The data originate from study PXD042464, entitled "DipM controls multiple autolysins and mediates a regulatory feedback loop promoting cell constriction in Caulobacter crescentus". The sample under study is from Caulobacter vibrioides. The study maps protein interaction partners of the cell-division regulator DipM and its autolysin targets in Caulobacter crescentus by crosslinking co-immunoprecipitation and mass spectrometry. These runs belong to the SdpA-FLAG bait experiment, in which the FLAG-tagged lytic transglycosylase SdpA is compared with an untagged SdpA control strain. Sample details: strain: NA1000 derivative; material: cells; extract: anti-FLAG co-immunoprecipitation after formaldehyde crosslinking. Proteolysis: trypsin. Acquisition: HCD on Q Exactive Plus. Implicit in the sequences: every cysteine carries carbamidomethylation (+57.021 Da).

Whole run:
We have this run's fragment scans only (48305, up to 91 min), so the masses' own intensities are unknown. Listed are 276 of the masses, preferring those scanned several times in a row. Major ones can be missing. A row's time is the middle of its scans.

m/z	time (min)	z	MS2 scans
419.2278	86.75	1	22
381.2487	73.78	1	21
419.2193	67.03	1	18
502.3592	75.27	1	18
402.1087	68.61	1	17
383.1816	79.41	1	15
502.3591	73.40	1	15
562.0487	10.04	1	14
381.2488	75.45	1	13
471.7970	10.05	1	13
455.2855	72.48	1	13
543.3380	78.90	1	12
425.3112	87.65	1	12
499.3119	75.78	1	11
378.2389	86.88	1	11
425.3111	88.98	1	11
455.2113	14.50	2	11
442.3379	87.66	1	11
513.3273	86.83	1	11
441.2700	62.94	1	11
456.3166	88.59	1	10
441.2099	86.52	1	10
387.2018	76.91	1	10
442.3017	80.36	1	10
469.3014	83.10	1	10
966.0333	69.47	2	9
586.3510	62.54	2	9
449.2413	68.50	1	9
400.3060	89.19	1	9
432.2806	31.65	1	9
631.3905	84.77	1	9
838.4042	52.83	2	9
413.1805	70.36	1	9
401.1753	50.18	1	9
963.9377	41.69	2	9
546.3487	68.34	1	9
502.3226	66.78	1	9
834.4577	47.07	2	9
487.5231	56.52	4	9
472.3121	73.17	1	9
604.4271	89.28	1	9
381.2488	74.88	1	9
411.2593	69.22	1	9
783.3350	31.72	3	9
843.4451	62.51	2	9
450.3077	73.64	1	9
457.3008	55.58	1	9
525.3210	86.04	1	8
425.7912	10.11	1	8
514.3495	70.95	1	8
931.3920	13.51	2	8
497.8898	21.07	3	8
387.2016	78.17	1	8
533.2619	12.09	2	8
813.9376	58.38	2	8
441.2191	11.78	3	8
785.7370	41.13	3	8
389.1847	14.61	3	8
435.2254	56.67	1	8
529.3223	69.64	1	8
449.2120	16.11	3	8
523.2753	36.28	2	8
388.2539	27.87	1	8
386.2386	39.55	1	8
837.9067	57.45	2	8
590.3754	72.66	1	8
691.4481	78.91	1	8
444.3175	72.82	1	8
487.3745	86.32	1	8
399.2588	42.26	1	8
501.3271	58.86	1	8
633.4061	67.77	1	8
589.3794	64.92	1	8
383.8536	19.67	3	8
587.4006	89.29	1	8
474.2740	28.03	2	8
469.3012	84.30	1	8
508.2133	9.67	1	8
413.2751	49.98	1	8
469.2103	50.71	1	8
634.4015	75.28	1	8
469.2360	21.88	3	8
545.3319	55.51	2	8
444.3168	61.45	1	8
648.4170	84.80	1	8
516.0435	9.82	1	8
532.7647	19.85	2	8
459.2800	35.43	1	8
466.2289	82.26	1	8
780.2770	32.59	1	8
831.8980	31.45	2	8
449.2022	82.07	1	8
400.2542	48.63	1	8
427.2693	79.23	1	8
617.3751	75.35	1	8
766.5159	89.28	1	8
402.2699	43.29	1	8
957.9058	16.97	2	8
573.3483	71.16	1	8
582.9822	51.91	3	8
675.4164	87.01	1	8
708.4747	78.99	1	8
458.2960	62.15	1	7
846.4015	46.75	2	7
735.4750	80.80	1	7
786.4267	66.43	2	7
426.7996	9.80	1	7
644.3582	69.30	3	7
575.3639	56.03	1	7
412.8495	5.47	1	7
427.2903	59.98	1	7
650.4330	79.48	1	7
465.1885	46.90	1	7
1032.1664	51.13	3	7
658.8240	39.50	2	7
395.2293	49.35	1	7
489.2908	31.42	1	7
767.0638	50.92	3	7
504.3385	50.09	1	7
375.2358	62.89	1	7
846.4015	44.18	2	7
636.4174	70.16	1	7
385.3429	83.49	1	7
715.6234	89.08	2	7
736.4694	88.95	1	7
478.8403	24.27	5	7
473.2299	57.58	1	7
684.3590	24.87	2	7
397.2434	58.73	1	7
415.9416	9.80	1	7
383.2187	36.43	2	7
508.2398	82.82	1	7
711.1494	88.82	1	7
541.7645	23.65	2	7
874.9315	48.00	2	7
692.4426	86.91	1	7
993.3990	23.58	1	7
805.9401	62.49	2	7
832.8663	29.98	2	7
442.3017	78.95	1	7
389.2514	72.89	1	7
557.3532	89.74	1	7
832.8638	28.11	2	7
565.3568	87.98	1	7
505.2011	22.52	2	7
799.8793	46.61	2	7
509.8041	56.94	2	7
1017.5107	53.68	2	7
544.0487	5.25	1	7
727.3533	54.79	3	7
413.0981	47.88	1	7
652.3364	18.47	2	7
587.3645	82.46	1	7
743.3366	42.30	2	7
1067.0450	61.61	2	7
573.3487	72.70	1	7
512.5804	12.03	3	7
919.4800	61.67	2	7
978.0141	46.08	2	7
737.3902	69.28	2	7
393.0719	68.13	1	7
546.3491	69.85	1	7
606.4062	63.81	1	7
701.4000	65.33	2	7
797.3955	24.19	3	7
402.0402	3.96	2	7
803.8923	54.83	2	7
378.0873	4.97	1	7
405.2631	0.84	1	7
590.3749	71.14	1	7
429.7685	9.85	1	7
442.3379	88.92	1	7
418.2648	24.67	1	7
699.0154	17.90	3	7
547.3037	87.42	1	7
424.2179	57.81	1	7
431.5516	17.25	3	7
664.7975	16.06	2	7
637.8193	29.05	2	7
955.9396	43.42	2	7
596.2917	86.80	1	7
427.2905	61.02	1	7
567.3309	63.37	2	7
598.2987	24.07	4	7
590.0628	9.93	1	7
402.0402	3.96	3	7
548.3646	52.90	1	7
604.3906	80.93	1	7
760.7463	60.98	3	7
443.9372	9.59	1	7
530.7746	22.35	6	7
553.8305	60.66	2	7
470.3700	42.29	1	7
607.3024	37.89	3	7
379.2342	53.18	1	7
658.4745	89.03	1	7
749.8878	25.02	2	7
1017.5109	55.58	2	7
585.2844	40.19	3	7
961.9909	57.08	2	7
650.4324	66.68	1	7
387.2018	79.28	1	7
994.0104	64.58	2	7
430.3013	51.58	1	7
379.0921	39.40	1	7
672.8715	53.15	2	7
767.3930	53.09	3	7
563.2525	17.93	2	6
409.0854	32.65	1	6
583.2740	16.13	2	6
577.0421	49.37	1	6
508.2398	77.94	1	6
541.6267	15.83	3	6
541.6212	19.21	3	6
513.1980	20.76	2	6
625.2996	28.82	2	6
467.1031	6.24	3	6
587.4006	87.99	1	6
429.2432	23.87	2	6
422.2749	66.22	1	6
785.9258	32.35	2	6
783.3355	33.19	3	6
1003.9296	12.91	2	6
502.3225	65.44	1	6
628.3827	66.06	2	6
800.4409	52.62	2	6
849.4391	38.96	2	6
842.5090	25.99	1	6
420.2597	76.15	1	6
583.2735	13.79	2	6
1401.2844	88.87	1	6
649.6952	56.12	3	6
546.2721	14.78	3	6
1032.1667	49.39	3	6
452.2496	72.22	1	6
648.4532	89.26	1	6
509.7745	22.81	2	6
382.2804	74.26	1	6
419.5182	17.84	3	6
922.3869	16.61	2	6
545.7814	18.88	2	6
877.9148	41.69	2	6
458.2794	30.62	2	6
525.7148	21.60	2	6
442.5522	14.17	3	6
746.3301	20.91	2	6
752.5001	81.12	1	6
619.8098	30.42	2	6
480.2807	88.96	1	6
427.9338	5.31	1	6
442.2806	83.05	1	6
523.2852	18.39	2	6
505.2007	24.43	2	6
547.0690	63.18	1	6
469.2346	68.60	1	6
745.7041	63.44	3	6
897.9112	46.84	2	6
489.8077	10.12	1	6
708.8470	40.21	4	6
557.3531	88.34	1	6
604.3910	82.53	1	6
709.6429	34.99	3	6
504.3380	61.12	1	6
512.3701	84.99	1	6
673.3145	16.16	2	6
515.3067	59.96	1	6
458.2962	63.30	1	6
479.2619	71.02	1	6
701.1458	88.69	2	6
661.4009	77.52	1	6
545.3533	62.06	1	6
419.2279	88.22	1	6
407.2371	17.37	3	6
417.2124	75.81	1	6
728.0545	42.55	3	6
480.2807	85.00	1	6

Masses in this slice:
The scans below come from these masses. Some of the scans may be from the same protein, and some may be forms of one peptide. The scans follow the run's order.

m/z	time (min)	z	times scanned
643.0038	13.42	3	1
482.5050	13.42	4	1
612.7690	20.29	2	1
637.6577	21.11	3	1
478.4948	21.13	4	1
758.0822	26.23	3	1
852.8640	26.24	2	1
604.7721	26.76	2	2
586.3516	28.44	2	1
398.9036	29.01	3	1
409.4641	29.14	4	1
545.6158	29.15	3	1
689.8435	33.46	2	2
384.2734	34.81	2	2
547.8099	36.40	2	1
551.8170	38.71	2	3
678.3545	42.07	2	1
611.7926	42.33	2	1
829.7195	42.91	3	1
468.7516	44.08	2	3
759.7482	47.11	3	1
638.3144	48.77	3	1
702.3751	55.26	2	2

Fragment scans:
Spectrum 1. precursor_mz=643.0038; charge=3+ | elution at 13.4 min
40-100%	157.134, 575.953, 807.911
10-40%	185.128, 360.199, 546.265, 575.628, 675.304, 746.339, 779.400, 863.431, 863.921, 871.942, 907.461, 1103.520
Peptide candidates:
1) LAQGGGLKVNDKAEADANR 99%
From: Tyrosine--tRNA ligase (tyrS, B8GWL9)
Annotated peaks: 157.134 = a2, 185.128 = b2, 360.199 = y3, 546.265 = y5, 675.304 = y6, 746.339 = y7, 779.400 = y15^2, 807.911 = y16^2, 863.431 = y17-NH3^2, 871.942 = y17^2, 907.461 = y18^2

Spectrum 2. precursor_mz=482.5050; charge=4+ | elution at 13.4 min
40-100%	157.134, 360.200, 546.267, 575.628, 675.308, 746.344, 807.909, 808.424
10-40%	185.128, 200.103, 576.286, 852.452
The same neutral mass as scan 1, in a different charge state and at about the same time. Recurring here: that scan's b2, y3, y5, y6, y7 and y16^2.
Peptide candidates:
1) LAQGGGLKVNDKAEADANR 90%
From: Tyrosine--tRNA ligase (tyrS, B8GWL9)
Annotated peaks: 157.134 = a2, 185.128 = b2, 200.103 = int(AQ), 360.200 = y3, 546.267 = y5, 675.308 = y6, 746.344 = y7, 807.909 = y16^2

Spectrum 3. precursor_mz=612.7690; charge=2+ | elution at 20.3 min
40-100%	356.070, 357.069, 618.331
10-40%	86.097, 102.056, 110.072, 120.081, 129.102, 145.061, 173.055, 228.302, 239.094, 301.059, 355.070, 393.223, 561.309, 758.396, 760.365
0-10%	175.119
Peptide candidates:
1) DGETGM[+15.9949]GPAFAR 90%
From: Carbamoyl phosphate synthase large chain (carB, Q9A4D6)
Annotated peaks: 102.056 = Imm-E, 120.081 = Imm-F, 145.061 = a2, 173.055 = b2, 175.119 = y1, 393.223 = y3, 561.309 = y5, 618.331 = y6, 758.396 = y8-CH4SO

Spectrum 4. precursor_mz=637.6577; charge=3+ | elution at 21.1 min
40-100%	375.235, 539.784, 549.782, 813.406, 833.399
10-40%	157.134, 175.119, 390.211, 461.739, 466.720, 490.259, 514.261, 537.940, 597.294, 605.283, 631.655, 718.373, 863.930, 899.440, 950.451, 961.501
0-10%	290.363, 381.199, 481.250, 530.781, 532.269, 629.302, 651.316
Peptide candidates:
1) LADLREDHKDLDDSIR 99%
From: Conserved coiled-coil domain protein (CCNA_03397, A0A0H3CBH5)
Annotated peaks: 157.134 = a2, 175.119 = y1, 375.235 = y3, 481.250 = y8^2, 490.259 = y4, 514.261 = int(DLRE), 530.781 = b9-H2O^2, 537.940 = y13^3, 539.784 = b9^2, 549.782 = y9^2, 597.294 = b10^2, 605.283 = y5, 631.655 = precursor-H2O^3, 718.373 = y6, 813.406 = b7, 833.399 = y7, 863.930 = y14^2, 899.440 = y15^2, 950.451 = b8, 961.501 = y8

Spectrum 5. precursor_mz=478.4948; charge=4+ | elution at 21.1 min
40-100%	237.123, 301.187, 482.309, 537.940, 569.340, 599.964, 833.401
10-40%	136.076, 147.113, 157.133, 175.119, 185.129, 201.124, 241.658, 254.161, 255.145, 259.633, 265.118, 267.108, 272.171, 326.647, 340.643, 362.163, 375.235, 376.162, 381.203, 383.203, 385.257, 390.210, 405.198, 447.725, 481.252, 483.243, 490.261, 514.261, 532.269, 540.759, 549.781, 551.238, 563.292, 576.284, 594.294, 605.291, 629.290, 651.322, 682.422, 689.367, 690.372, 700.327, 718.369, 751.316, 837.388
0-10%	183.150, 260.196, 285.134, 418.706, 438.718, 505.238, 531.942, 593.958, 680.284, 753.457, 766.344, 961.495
The same neutral mass as scan 4, in a different charge state and at about the same time. Shared peaks include scan 4's y4, y5, y6, y7, y8, y8^2, y9^2 and y13^3.
Peptide candidates:
1) LADLREDHKDLDDSIR 99%
From: Conserved coiled-coil domain protein (CCNA_03397, A0A0H3CBH5)
Annotated peaks: 157.133 = a2, 175.119 = y1, 185.129 = b2, 201.124 = int(SI), 237.123 = y4-NH3^2, 375.235 = y3, 405.198 = y10^3, 481.252 = y8^2, 490.261 = y4, 514.261 = int(DLRE), 537.940 = y13^3, 549.781 = y9^2, 569.340 = b5, 576.284 = y14^3, 599.964 = y15^3, 605.291 = y5, 718.369 = y6, 833.401 = y7, 961.495 = y8

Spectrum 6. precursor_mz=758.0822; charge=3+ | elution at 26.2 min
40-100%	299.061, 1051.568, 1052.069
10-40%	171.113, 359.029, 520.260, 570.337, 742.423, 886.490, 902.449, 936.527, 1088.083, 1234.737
Peptide candidates:
1) VASGSVVLRPVPAHCTAAGVPAR 90%
From: Serine acetyltransferase (CCNA_02734, A0A0H3CBB9)
Annotated peaks: 171.113 = b2, 520.260 = y10^2, 570.337 = y6, 742.423 = y8, 886.490 = y17^2, 902.449 = y9, 1051.568 = y21^2, 1052.069 = y21^2 iso1

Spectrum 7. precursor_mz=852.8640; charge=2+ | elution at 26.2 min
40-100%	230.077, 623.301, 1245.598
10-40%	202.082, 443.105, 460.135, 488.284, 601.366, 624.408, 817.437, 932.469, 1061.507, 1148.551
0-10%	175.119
Peptide candidates:
1) NDDDPSEDTDIAIER 99%
From: Conserved coiled-coil domain protein (CCNA_03397, A0A0H3CBH5)
Annotated peaks: 175.119 = y1, 202.082 = a2, 230.077 = b2, 443.105 = b4-NH3, 460.135 = b4, 488.284 = y4, 601.366 = y5, 623.301 = y11^2, 817.437 = y7, 932.469 = y8, 1061.507 = y9, 1148.551 = y10, 1245.598 = y11

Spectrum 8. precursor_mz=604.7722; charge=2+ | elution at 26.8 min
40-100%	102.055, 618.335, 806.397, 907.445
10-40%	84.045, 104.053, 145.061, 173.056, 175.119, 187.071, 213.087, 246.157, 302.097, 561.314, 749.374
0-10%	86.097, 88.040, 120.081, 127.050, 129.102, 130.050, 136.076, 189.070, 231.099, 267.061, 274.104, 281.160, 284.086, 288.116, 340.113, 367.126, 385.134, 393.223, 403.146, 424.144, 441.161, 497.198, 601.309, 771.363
Against scan 3, the neutral mass is about 15.99 Da lighter. Recurring here: that scan's b2, y1, y3, y5 and y6.
Peptide candidates:
1) DGETGMGPAFAR 99%
From: Carbamoyl phosphate synthase large chain (carB, Q9A4D6)
Annotated peaks: 84.045 = Imm-E-H2O, 88.040 = a1, 102.055 = Imm-E, 104.053 = Imm-M, 120.081 = Imm-F, 145.061 = a2, 173.056 = b2, 175.119 = y1, 187.071 = int(GE), 189.070 = int(GM), 213.087 = int(ET-H2O), 231.099 = int(ET), 246.157 = y2, 274.104 = a3, 284.086 = b3-H2O, 288.116 = int(GET), 302.097 = b3, 385.134 = b4-H2O, 393.223 = y3, 403.146 = b4, 561.314 = y5, 601.309 = y6-NH3, 618.335 = y6, 749.374 = y7, 806.397 = y8, 907.445 = y9

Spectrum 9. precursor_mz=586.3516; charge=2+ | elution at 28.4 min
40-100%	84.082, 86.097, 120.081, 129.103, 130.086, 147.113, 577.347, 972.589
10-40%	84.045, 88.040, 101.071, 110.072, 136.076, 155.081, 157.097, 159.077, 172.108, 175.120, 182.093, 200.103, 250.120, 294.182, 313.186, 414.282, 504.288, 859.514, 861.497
Peptide candidates:
1) QALNVRPVFK 90%
From: Carbamoyl phosphate synthase large chain (carB, Q9A4D6)
Annotated peaks: 84.045 = Imm-Q-NH3, 84.082 = Imm-K-NH3, 86.097 = Imm-L/I, 101.071 = a1, 120.081 = Imm-F, 129.103 = y1-H2O, 130.086 = y1-NH3, 147.113 = y1, 172.108 = a2, 182.093 = b2-H2O, 200.103 = b2, 294.182 = y2, 313.186 = b3, 504.288 = b9-H2O^2, 577.347 = precursor-H2O^2, 859.514 = y7, 861.497 = b8-NH3, 972.589 = y8

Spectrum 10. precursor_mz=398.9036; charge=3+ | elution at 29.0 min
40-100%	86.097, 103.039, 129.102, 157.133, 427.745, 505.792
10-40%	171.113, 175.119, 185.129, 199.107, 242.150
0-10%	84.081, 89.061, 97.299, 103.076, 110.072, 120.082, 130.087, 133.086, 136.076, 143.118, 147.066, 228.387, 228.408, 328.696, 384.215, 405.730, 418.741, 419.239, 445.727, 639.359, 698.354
Peptide candidates:
1) ALGVPTPDRLR 99%
From: Carbamoyl phosphate synthase large chain (carB, Q9A4D6)
Annotated peaks: 86.097 = Imm-L/I, 143.118 = int(LG-CO), 157.133 = a2, 171.113 = int(LG), 175.119 = y1, 185.129 = b2, 199.107 = int(PT), 242.150 = b3, 328.696 = y5^2, 418.741 = y7-H2O^2, 419.239 = y7-NH3^2, 427.745 = y7^2, 505.792 = y9^2, 639.359 = y5-NH3

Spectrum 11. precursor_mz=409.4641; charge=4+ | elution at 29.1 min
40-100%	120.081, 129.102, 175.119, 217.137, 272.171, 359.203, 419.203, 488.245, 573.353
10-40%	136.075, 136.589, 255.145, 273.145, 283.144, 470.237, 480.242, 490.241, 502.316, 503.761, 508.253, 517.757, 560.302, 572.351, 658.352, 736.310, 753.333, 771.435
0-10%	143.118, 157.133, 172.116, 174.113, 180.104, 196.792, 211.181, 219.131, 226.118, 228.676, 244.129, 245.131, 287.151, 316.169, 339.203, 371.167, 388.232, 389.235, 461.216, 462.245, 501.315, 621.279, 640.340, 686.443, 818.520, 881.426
Peptide candidates:
1) FRDAMDKLGLESPR 99%
From: Carbamoyl phosphate synthase large chain (carB, Q9A4D6)
Annotated peaks: 120.081 = Imm-F, 136.589 = y2^2, 175.119 = y1, 180.104 = y3^2, 244.129 = int(DK), 255.145 = y2-NH3, 272.171 = y2, 287.151 = b2-NH3, 359.203 = y3, 419.203 = b3, 462.245 = a4, 470.237 = y4-H2O, 480.242 = b8-H2O^2, 488.245 = y4, 490.241 = b4, 517.757 = b9^2, 621.279 = b5, 640.340 = y6-H2O, 658.352 = y6, 736.310 = b6, 771.435 = y7
Probable second peptide in the scan: MLALAAAR (2+), giving 245.131 = b2, 316.169 = b3, 388.232 = y4, 501.315 = y5, 572.351 = y6

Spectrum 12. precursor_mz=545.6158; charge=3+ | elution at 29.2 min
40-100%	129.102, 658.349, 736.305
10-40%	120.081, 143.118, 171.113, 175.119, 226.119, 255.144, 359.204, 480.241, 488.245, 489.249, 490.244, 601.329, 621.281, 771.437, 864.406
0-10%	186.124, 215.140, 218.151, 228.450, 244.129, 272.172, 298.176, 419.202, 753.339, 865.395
Same neutral mass as scan 11, at another charge and at about the same time. The peaks in common include that scan's b5, b6, y1, y2, y3, y4, y6 and y7.
Peptide candidates:
1) FRDAMDKLGLESPR 99%
From: Carbamoyl phosphate synthase large chain (carB, Q9A4D6)
Annotated peaks: 120.081 = Imm-F, 143.118 = int(LG-CO), 171.113 = int(LG), 175.119 = y1, 244.129 = int(DK), 255.144 = y2-NH3, 272.172 = y2, 359.204 = y3, 419.202 = b3, 480.241 = b8-H2O^2, 488.245 = y4, 489.249 = b8^2, 490.244 = b4, 601.329 = y5, 621.281 = b5, 658.349 = y6, 736.305 = b6, 771.437 = y7, 864.406 = b7

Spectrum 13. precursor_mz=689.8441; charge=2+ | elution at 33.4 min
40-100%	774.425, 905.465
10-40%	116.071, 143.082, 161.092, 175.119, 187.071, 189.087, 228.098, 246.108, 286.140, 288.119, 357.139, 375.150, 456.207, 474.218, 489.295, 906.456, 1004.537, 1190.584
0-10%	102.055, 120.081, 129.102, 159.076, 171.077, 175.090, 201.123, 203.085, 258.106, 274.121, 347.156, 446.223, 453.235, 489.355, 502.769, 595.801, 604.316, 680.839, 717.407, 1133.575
Peptide candidates:
1) STGEVMGLDWKR 99%
From: Carbamoyl phosphate synthase large chain (carB, Q9A4D6)
Annotated peaks: 102.055 = Imm-E, 159.076 = int(TG), 161.092 = a2, 171.077 = b2-H2O, 175.119 = y1, 187.071 = int(GE), 189.087 = b2, 228.098 = b3-H2O, 246.108 = b3, 286.140 = int(GEV), 288.119 = int(TGE), 347.156 = a4, 357.139 = b4-H2O, 375.150 = b4, 446.223 = a5, 453.235 = y7^2, 456.207 = b5-H2O, 474.218 = b5, 489.295 = y3, 502.769 = y8^2, 595.801 = y10^2, 604.316 = y4, 680.839 = precursor-H2O^2, 717.407 = y5, 774.425 = y6, 905.465 = y7, 1004.537 = y8, 1133.575 = y9, 1190.584 = y10

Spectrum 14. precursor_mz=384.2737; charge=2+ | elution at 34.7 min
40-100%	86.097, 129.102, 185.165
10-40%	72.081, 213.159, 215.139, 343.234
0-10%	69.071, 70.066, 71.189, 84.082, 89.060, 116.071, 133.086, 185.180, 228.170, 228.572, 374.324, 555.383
Peptide candidates:
1) IVLVKPV 95%
From: Tyrosine--tRNA ligase (tyrS, B8GWL9)
Annotated peaks: 70.066 = Imm-P, 72.081 = Imm-V, 84.082 = Imm-K-NH3, 86.097 = Imm-L/I, 185.165 = a2, 213.159 = b2, 215.139 = y2, 228.170 = int(VK), 343.234 = y3, 555.383 = y5

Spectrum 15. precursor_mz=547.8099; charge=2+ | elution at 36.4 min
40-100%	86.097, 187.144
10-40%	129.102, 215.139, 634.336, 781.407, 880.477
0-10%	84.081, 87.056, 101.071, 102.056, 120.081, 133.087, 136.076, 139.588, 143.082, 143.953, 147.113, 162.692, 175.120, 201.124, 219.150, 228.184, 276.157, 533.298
Peptide candidates:
1) TIVFTGSLEK 99%
From: DNA ligase (ligA, B8H5Y7)
Annotated peaks: 84.081 = Imm-K-NH3, 86.097 = Imm-L/I, 102.056 = Imm-E, 120.081 = Imm-F, 129.102 = y1-H2O, 147.113 = y1, 187.144 = a2, 201.124 = int(SL), 215.139 = b2, 276.157 = y2, 533.298 = y5, 634.336 = y6, 781.407 = y7, 880.477 = y8

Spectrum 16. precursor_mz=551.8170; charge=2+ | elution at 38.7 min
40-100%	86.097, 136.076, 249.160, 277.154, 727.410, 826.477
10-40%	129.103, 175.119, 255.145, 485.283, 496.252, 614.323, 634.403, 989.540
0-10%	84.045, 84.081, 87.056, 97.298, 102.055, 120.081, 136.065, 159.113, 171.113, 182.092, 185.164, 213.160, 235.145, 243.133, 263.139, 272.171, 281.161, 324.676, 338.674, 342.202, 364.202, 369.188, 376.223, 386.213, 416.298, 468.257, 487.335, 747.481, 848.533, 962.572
Peptide candidates:
1) IYVLEVNPR 99%
From: Carbamoyl phosphate synthase large chain (carB, Q9A4D6)
Annotated peaks: 84.045 = Imm-E-H2O, 86.097 = Imm-L/I, 87.056 = Imm-N, 102.055 = Imm-E, 136.076 = Imm-Y, 175.119 = y1, 185.164 = int(VL-CO), 213.160 = int(VL), 235.145 = int(YV-CO), 243.133 = int(LE), 249.160 = a2, 255.145 = y2-NH3, 263.139 = int(YV), 272.171 = y2, 277.154 = b2, 342.202 = int(VLE), 369.188 = y3-NH3, 376.223 = b3, 386.213 = y3, 468.257 = y4-NH3, 485.283 = y4, 614.323 = y5, 727.410 = y6, 826.477 = y7, 989.540 = y8

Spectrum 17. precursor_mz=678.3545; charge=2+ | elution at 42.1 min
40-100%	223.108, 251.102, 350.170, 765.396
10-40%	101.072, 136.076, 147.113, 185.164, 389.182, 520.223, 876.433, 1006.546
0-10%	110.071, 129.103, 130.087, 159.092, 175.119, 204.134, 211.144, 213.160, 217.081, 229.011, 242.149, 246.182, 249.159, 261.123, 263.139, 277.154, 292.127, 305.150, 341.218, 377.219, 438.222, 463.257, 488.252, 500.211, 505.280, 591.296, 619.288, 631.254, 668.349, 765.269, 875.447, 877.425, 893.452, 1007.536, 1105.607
Peptide candidates:
1) SYVLQPYQMVK 99%
From: Peptide chain release factor 2 (prfB, B8GWM3)
Annotated peaks: 101.072 = Imm-Q, 129.103 = y1-H2O, 130.087 = y1-NH3, 136.076 = Imm-Y, 147.113 = y1, 185.164 = int(VL-CO), 213.160 = int(VL), 223.108 = a2, 242.149 = int(LQ), 246.182 = y2, 251.102 = b2, 261.123 = int(PY), 263.139 = int(YV), 292.127 = int(YQ), 341.218 = int(VLQ), 350.170 = b3, 377.219 = y3, 389.182 = int(QPY), 463.257 = b4, 488.252 = y4-NH3, 505.280 = y4, 520.223 = int(PYQM), 619.288 = int(PYQMV), 668.349 = y5, 765.396 = y6, 876.433 = y7-NH3, 893.452 = y7, 1006.546 = y8, 1105.607 = y9

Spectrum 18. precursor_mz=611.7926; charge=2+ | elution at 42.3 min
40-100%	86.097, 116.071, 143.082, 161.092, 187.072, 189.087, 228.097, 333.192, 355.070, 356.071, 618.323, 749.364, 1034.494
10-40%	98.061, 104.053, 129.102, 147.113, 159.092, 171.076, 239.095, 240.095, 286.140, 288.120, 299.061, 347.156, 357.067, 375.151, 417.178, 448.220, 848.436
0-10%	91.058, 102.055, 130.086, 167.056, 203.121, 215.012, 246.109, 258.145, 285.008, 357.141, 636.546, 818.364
Against scan 13, the neutral mass is about 156.10 Da lighter. Recurring here: scan 13's b2, b3 and b4. Shifted by that mass: scan 13's y3 to 333.192 (y2 here), y4 to 448.220 (y3 here), y6 to 618.323 (y5 here), y7 to 749.364 (y6 here), y8 to 848.436 (y7 here).
Peptide candidates:
1) STGEVMGLDWK 99%
From: Carbamoyl phosphate synthase large chain (carB, Q9A4D6)
Annotated peaks: 86.097 = Imm-L/I, 102.055 = Imm-E, 104.053 = Imm-M, 129.102 = y1-H2O, 130.086 = y1-NH3, 147.113 = y1, 159.092 = Imm-W, 161.092 = a2, 171.076 = b2-H2O, 187.072 = int(GE), 189.087 = b2, 228.097 = b3-H2O, 246.109 = b3, 286.140 = int(GEV), 288.120 = int(TGE), 333.192 = y2, 347.156 = a4, 357.141 = b4-H2O, 375.151 = b4, 417.178 = int(GEVM), 448.220 = y3, 618.323 = y5, 749.364 = y6, 848.436 = y7, 1034.494 = y9

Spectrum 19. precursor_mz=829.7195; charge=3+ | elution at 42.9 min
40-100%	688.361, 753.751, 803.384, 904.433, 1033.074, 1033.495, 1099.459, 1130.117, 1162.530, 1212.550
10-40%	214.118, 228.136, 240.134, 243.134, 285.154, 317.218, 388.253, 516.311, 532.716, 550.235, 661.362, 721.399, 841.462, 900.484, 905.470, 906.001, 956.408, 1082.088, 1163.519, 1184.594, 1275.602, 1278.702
Peptide candidates:
1) WANAHGMTTELIEETDGDQAGIK 90%
From: Peptide chain release factor 2 (prfB, B8GWM3)
Annotated peaks: 243.134 = int(EL), 317.218 = y3, 388.253 = y4, 516.311 = y5, 550.235 = b10^2, 688.361 = y7, 803.384 = y8, 904.433 = y9, 1099.459 = b10, 1162.530 = y11, 1212.550 = b11, 1275.602 = y12

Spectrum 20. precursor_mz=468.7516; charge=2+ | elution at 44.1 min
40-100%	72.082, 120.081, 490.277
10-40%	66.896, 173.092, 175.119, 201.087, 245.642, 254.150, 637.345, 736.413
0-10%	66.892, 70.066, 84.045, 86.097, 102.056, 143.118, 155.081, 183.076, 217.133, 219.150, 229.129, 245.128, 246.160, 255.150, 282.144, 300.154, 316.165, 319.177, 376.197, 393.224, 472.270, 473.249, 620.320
Peptide candidates:
1) EAVFPFAR 99%
From: Carbamoyl phosphate synthase large chain (carB, Q9A4D6)
Annotated peaks: 70.066 = Imm-P, 72.082 = Imm-V, 84.045 = Imm-E-H2O, 102.056 = a1, 120.081 = Imm-F, 173.092 = a2, 175.119 = y1, 183.076 = b2-H2O, 201.087 = b2, 217.133 = int(FP-CO), 229.129 = y2-NH3, 245.128 = int(FP), 245.642 = y4^2, 282.144 = b3-H2O, 300.154 = b3, 316.165 = int(PFA), 319.177 = y5^2, 376.197 = y3-NH3, 393.224 = y3, 473.249 = y4-NH3, 490.277 = y4, 620.320 = y5-NH3, 637.345 = y5, 736.413 = y6

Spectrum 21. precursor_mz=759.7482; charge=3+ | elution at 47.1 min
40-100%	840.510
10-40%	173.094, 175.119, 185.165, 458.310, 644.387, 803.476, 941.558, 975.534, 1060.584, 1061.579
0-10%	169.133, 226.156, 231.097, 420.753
Peptide candidates:
1) PKHLEVVTSDTETPVWVALR 90%
From: Serine acetyltransferase (CCNA_02734, A0A0H3CBB9)
Annotated peaks: 175.119 = y1, 226.156 = b2, 231.097 = int(TE), 420.753 = y7^2, 458.310 = y4, 644.387 = y5, 803.476 = b7, 840.510 = y7, 941.558 = y8

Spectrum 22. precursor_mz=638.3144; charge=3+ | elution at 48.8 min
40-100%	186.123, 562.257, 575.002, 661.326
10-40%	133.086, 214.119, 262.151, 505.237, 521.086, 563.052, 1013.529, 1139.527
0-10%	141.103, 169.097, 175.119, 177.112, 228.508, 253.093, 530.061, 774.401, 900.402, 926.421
Peptide candidates: unknown

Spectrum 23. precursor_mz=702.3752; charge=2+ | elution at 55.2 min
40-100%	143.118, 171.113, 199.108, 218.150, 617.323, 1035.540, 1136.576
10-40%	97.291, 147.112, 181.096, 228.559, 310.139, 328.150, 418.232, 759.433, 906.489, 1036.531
Peptide candidates:
1) GLPTEFIEVAEAK 99%
From: DnaJ-like protein djlA (CCNA_02218, A0A0H3C8I2)
Annotated peaks: 143.118 = a2, 147.112 = y1, 171.113 = b2, 181.096 = int(PT-H2O), 199.108 = int(PT), 218.150 = y2, 310.139 = int(PTE-H2O), 328.150 = int(PTE), 418.232 = y4, 617.323 = y11^2, 759.433 = y7, 906.489 = y8, 1035.540 = y9, 1136.576 = y10

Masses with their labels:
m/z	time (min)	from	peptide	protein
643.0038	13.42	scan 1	LAQGGGLKVNDKAEADANR	tyrS
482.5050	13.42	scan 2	LAQGGGLKVNDKAEADANR	tyrS
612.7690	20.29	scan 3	DGETGM[+15.9949]GPAFAR	carB
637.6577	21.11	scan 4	LADLREDHKDLDDSIR	Conserved coiled-coil domain protein (A0A0H3CBH5)
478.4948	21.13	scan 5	LADLREDHKDLDDSIR	Conserved coiled-coil domain protein (A0A0H3CBH5)
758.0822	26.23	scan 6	VASGSVVLRPVPAHCTAAGVPAR	Serine acetyltransferase (A0A0H3CBB9)
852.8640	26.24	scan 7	NDDDPSEDTDIAIER	Conserved coiled-coil domain protein (A0A0H3CBH5)
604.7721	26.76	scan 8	DGETGMGPAFAR	carB
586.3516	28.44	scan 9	QALNVRPVFK	carB
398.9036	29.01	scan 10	ALGVPTPDRLR	carB
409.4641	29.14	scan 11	FRDAMDKLGLESPR	carB
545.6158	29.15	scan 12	FRDAMDKLGLESPR	carB
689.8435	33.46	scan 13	STGEVMGLDWKR	carB
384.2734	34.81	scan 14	IVLVKPV	tyrS
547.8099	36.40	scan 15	TIVFTGSLEK	ligA
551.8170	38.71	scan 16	IYVLEVNPR	carB
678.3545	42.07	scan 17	SYVLQPYQMVK	prfB
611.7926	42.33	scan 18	STGEVMGLDWK	carB
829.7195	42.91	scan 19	WANAHGMTTELIEETDGDQAGIK	prfB
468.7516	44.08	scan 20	EAVFPFAR	carB
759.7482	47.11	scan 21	PKHLEVVTSDTETPVWVALR	Serine acetyltransferase (A0A0H3CBB9)
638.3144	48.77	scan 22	unassigned	-
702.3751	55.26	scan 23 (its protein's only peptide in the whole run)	GLPTEFIEVAEAK	DnaJ-like protein djlA (A0A0H3C8I2) (rests on one peptide)

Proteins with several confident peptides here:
- Scans 1, 2 and 14: 2 peptides of Tyrosine--tRNA ligase (tyrS, B8GWL9). These scans cover residues 374-392 and 413-419 of its 419 residues.
- Scans 3, 8, 9, 10, 11, 12, 13, 16, 18 and 20: 8 peptides of Carbamoyl phosphate synthase large chain (carB, Q9A4D6). These scans cover residues 132-145, 430-440, 520-529, 854-862, 908-915 and 929-952 of its 1099 residues.
- Scans 4, 5 and 7: 2 peptides of Conserved coiled-coil domain protein (CCNA_03397, A0A0H3CBH5). These scans cover residues 5-19 and 21-36 of its 76 residues.
- Scans 6 and 21: 2 peptides of Serine acetyltransferase (CCNA_02734, A0A0H3CBB9). These scans cover residues 13-32 and 238-260 of its 290 residues.
- Scans 17 and 19: 2 peptides of Peptide chain release factor 2 (prfB, B8GWM3). These scans cover residues 150-172 and 320-330 of its 371 residues.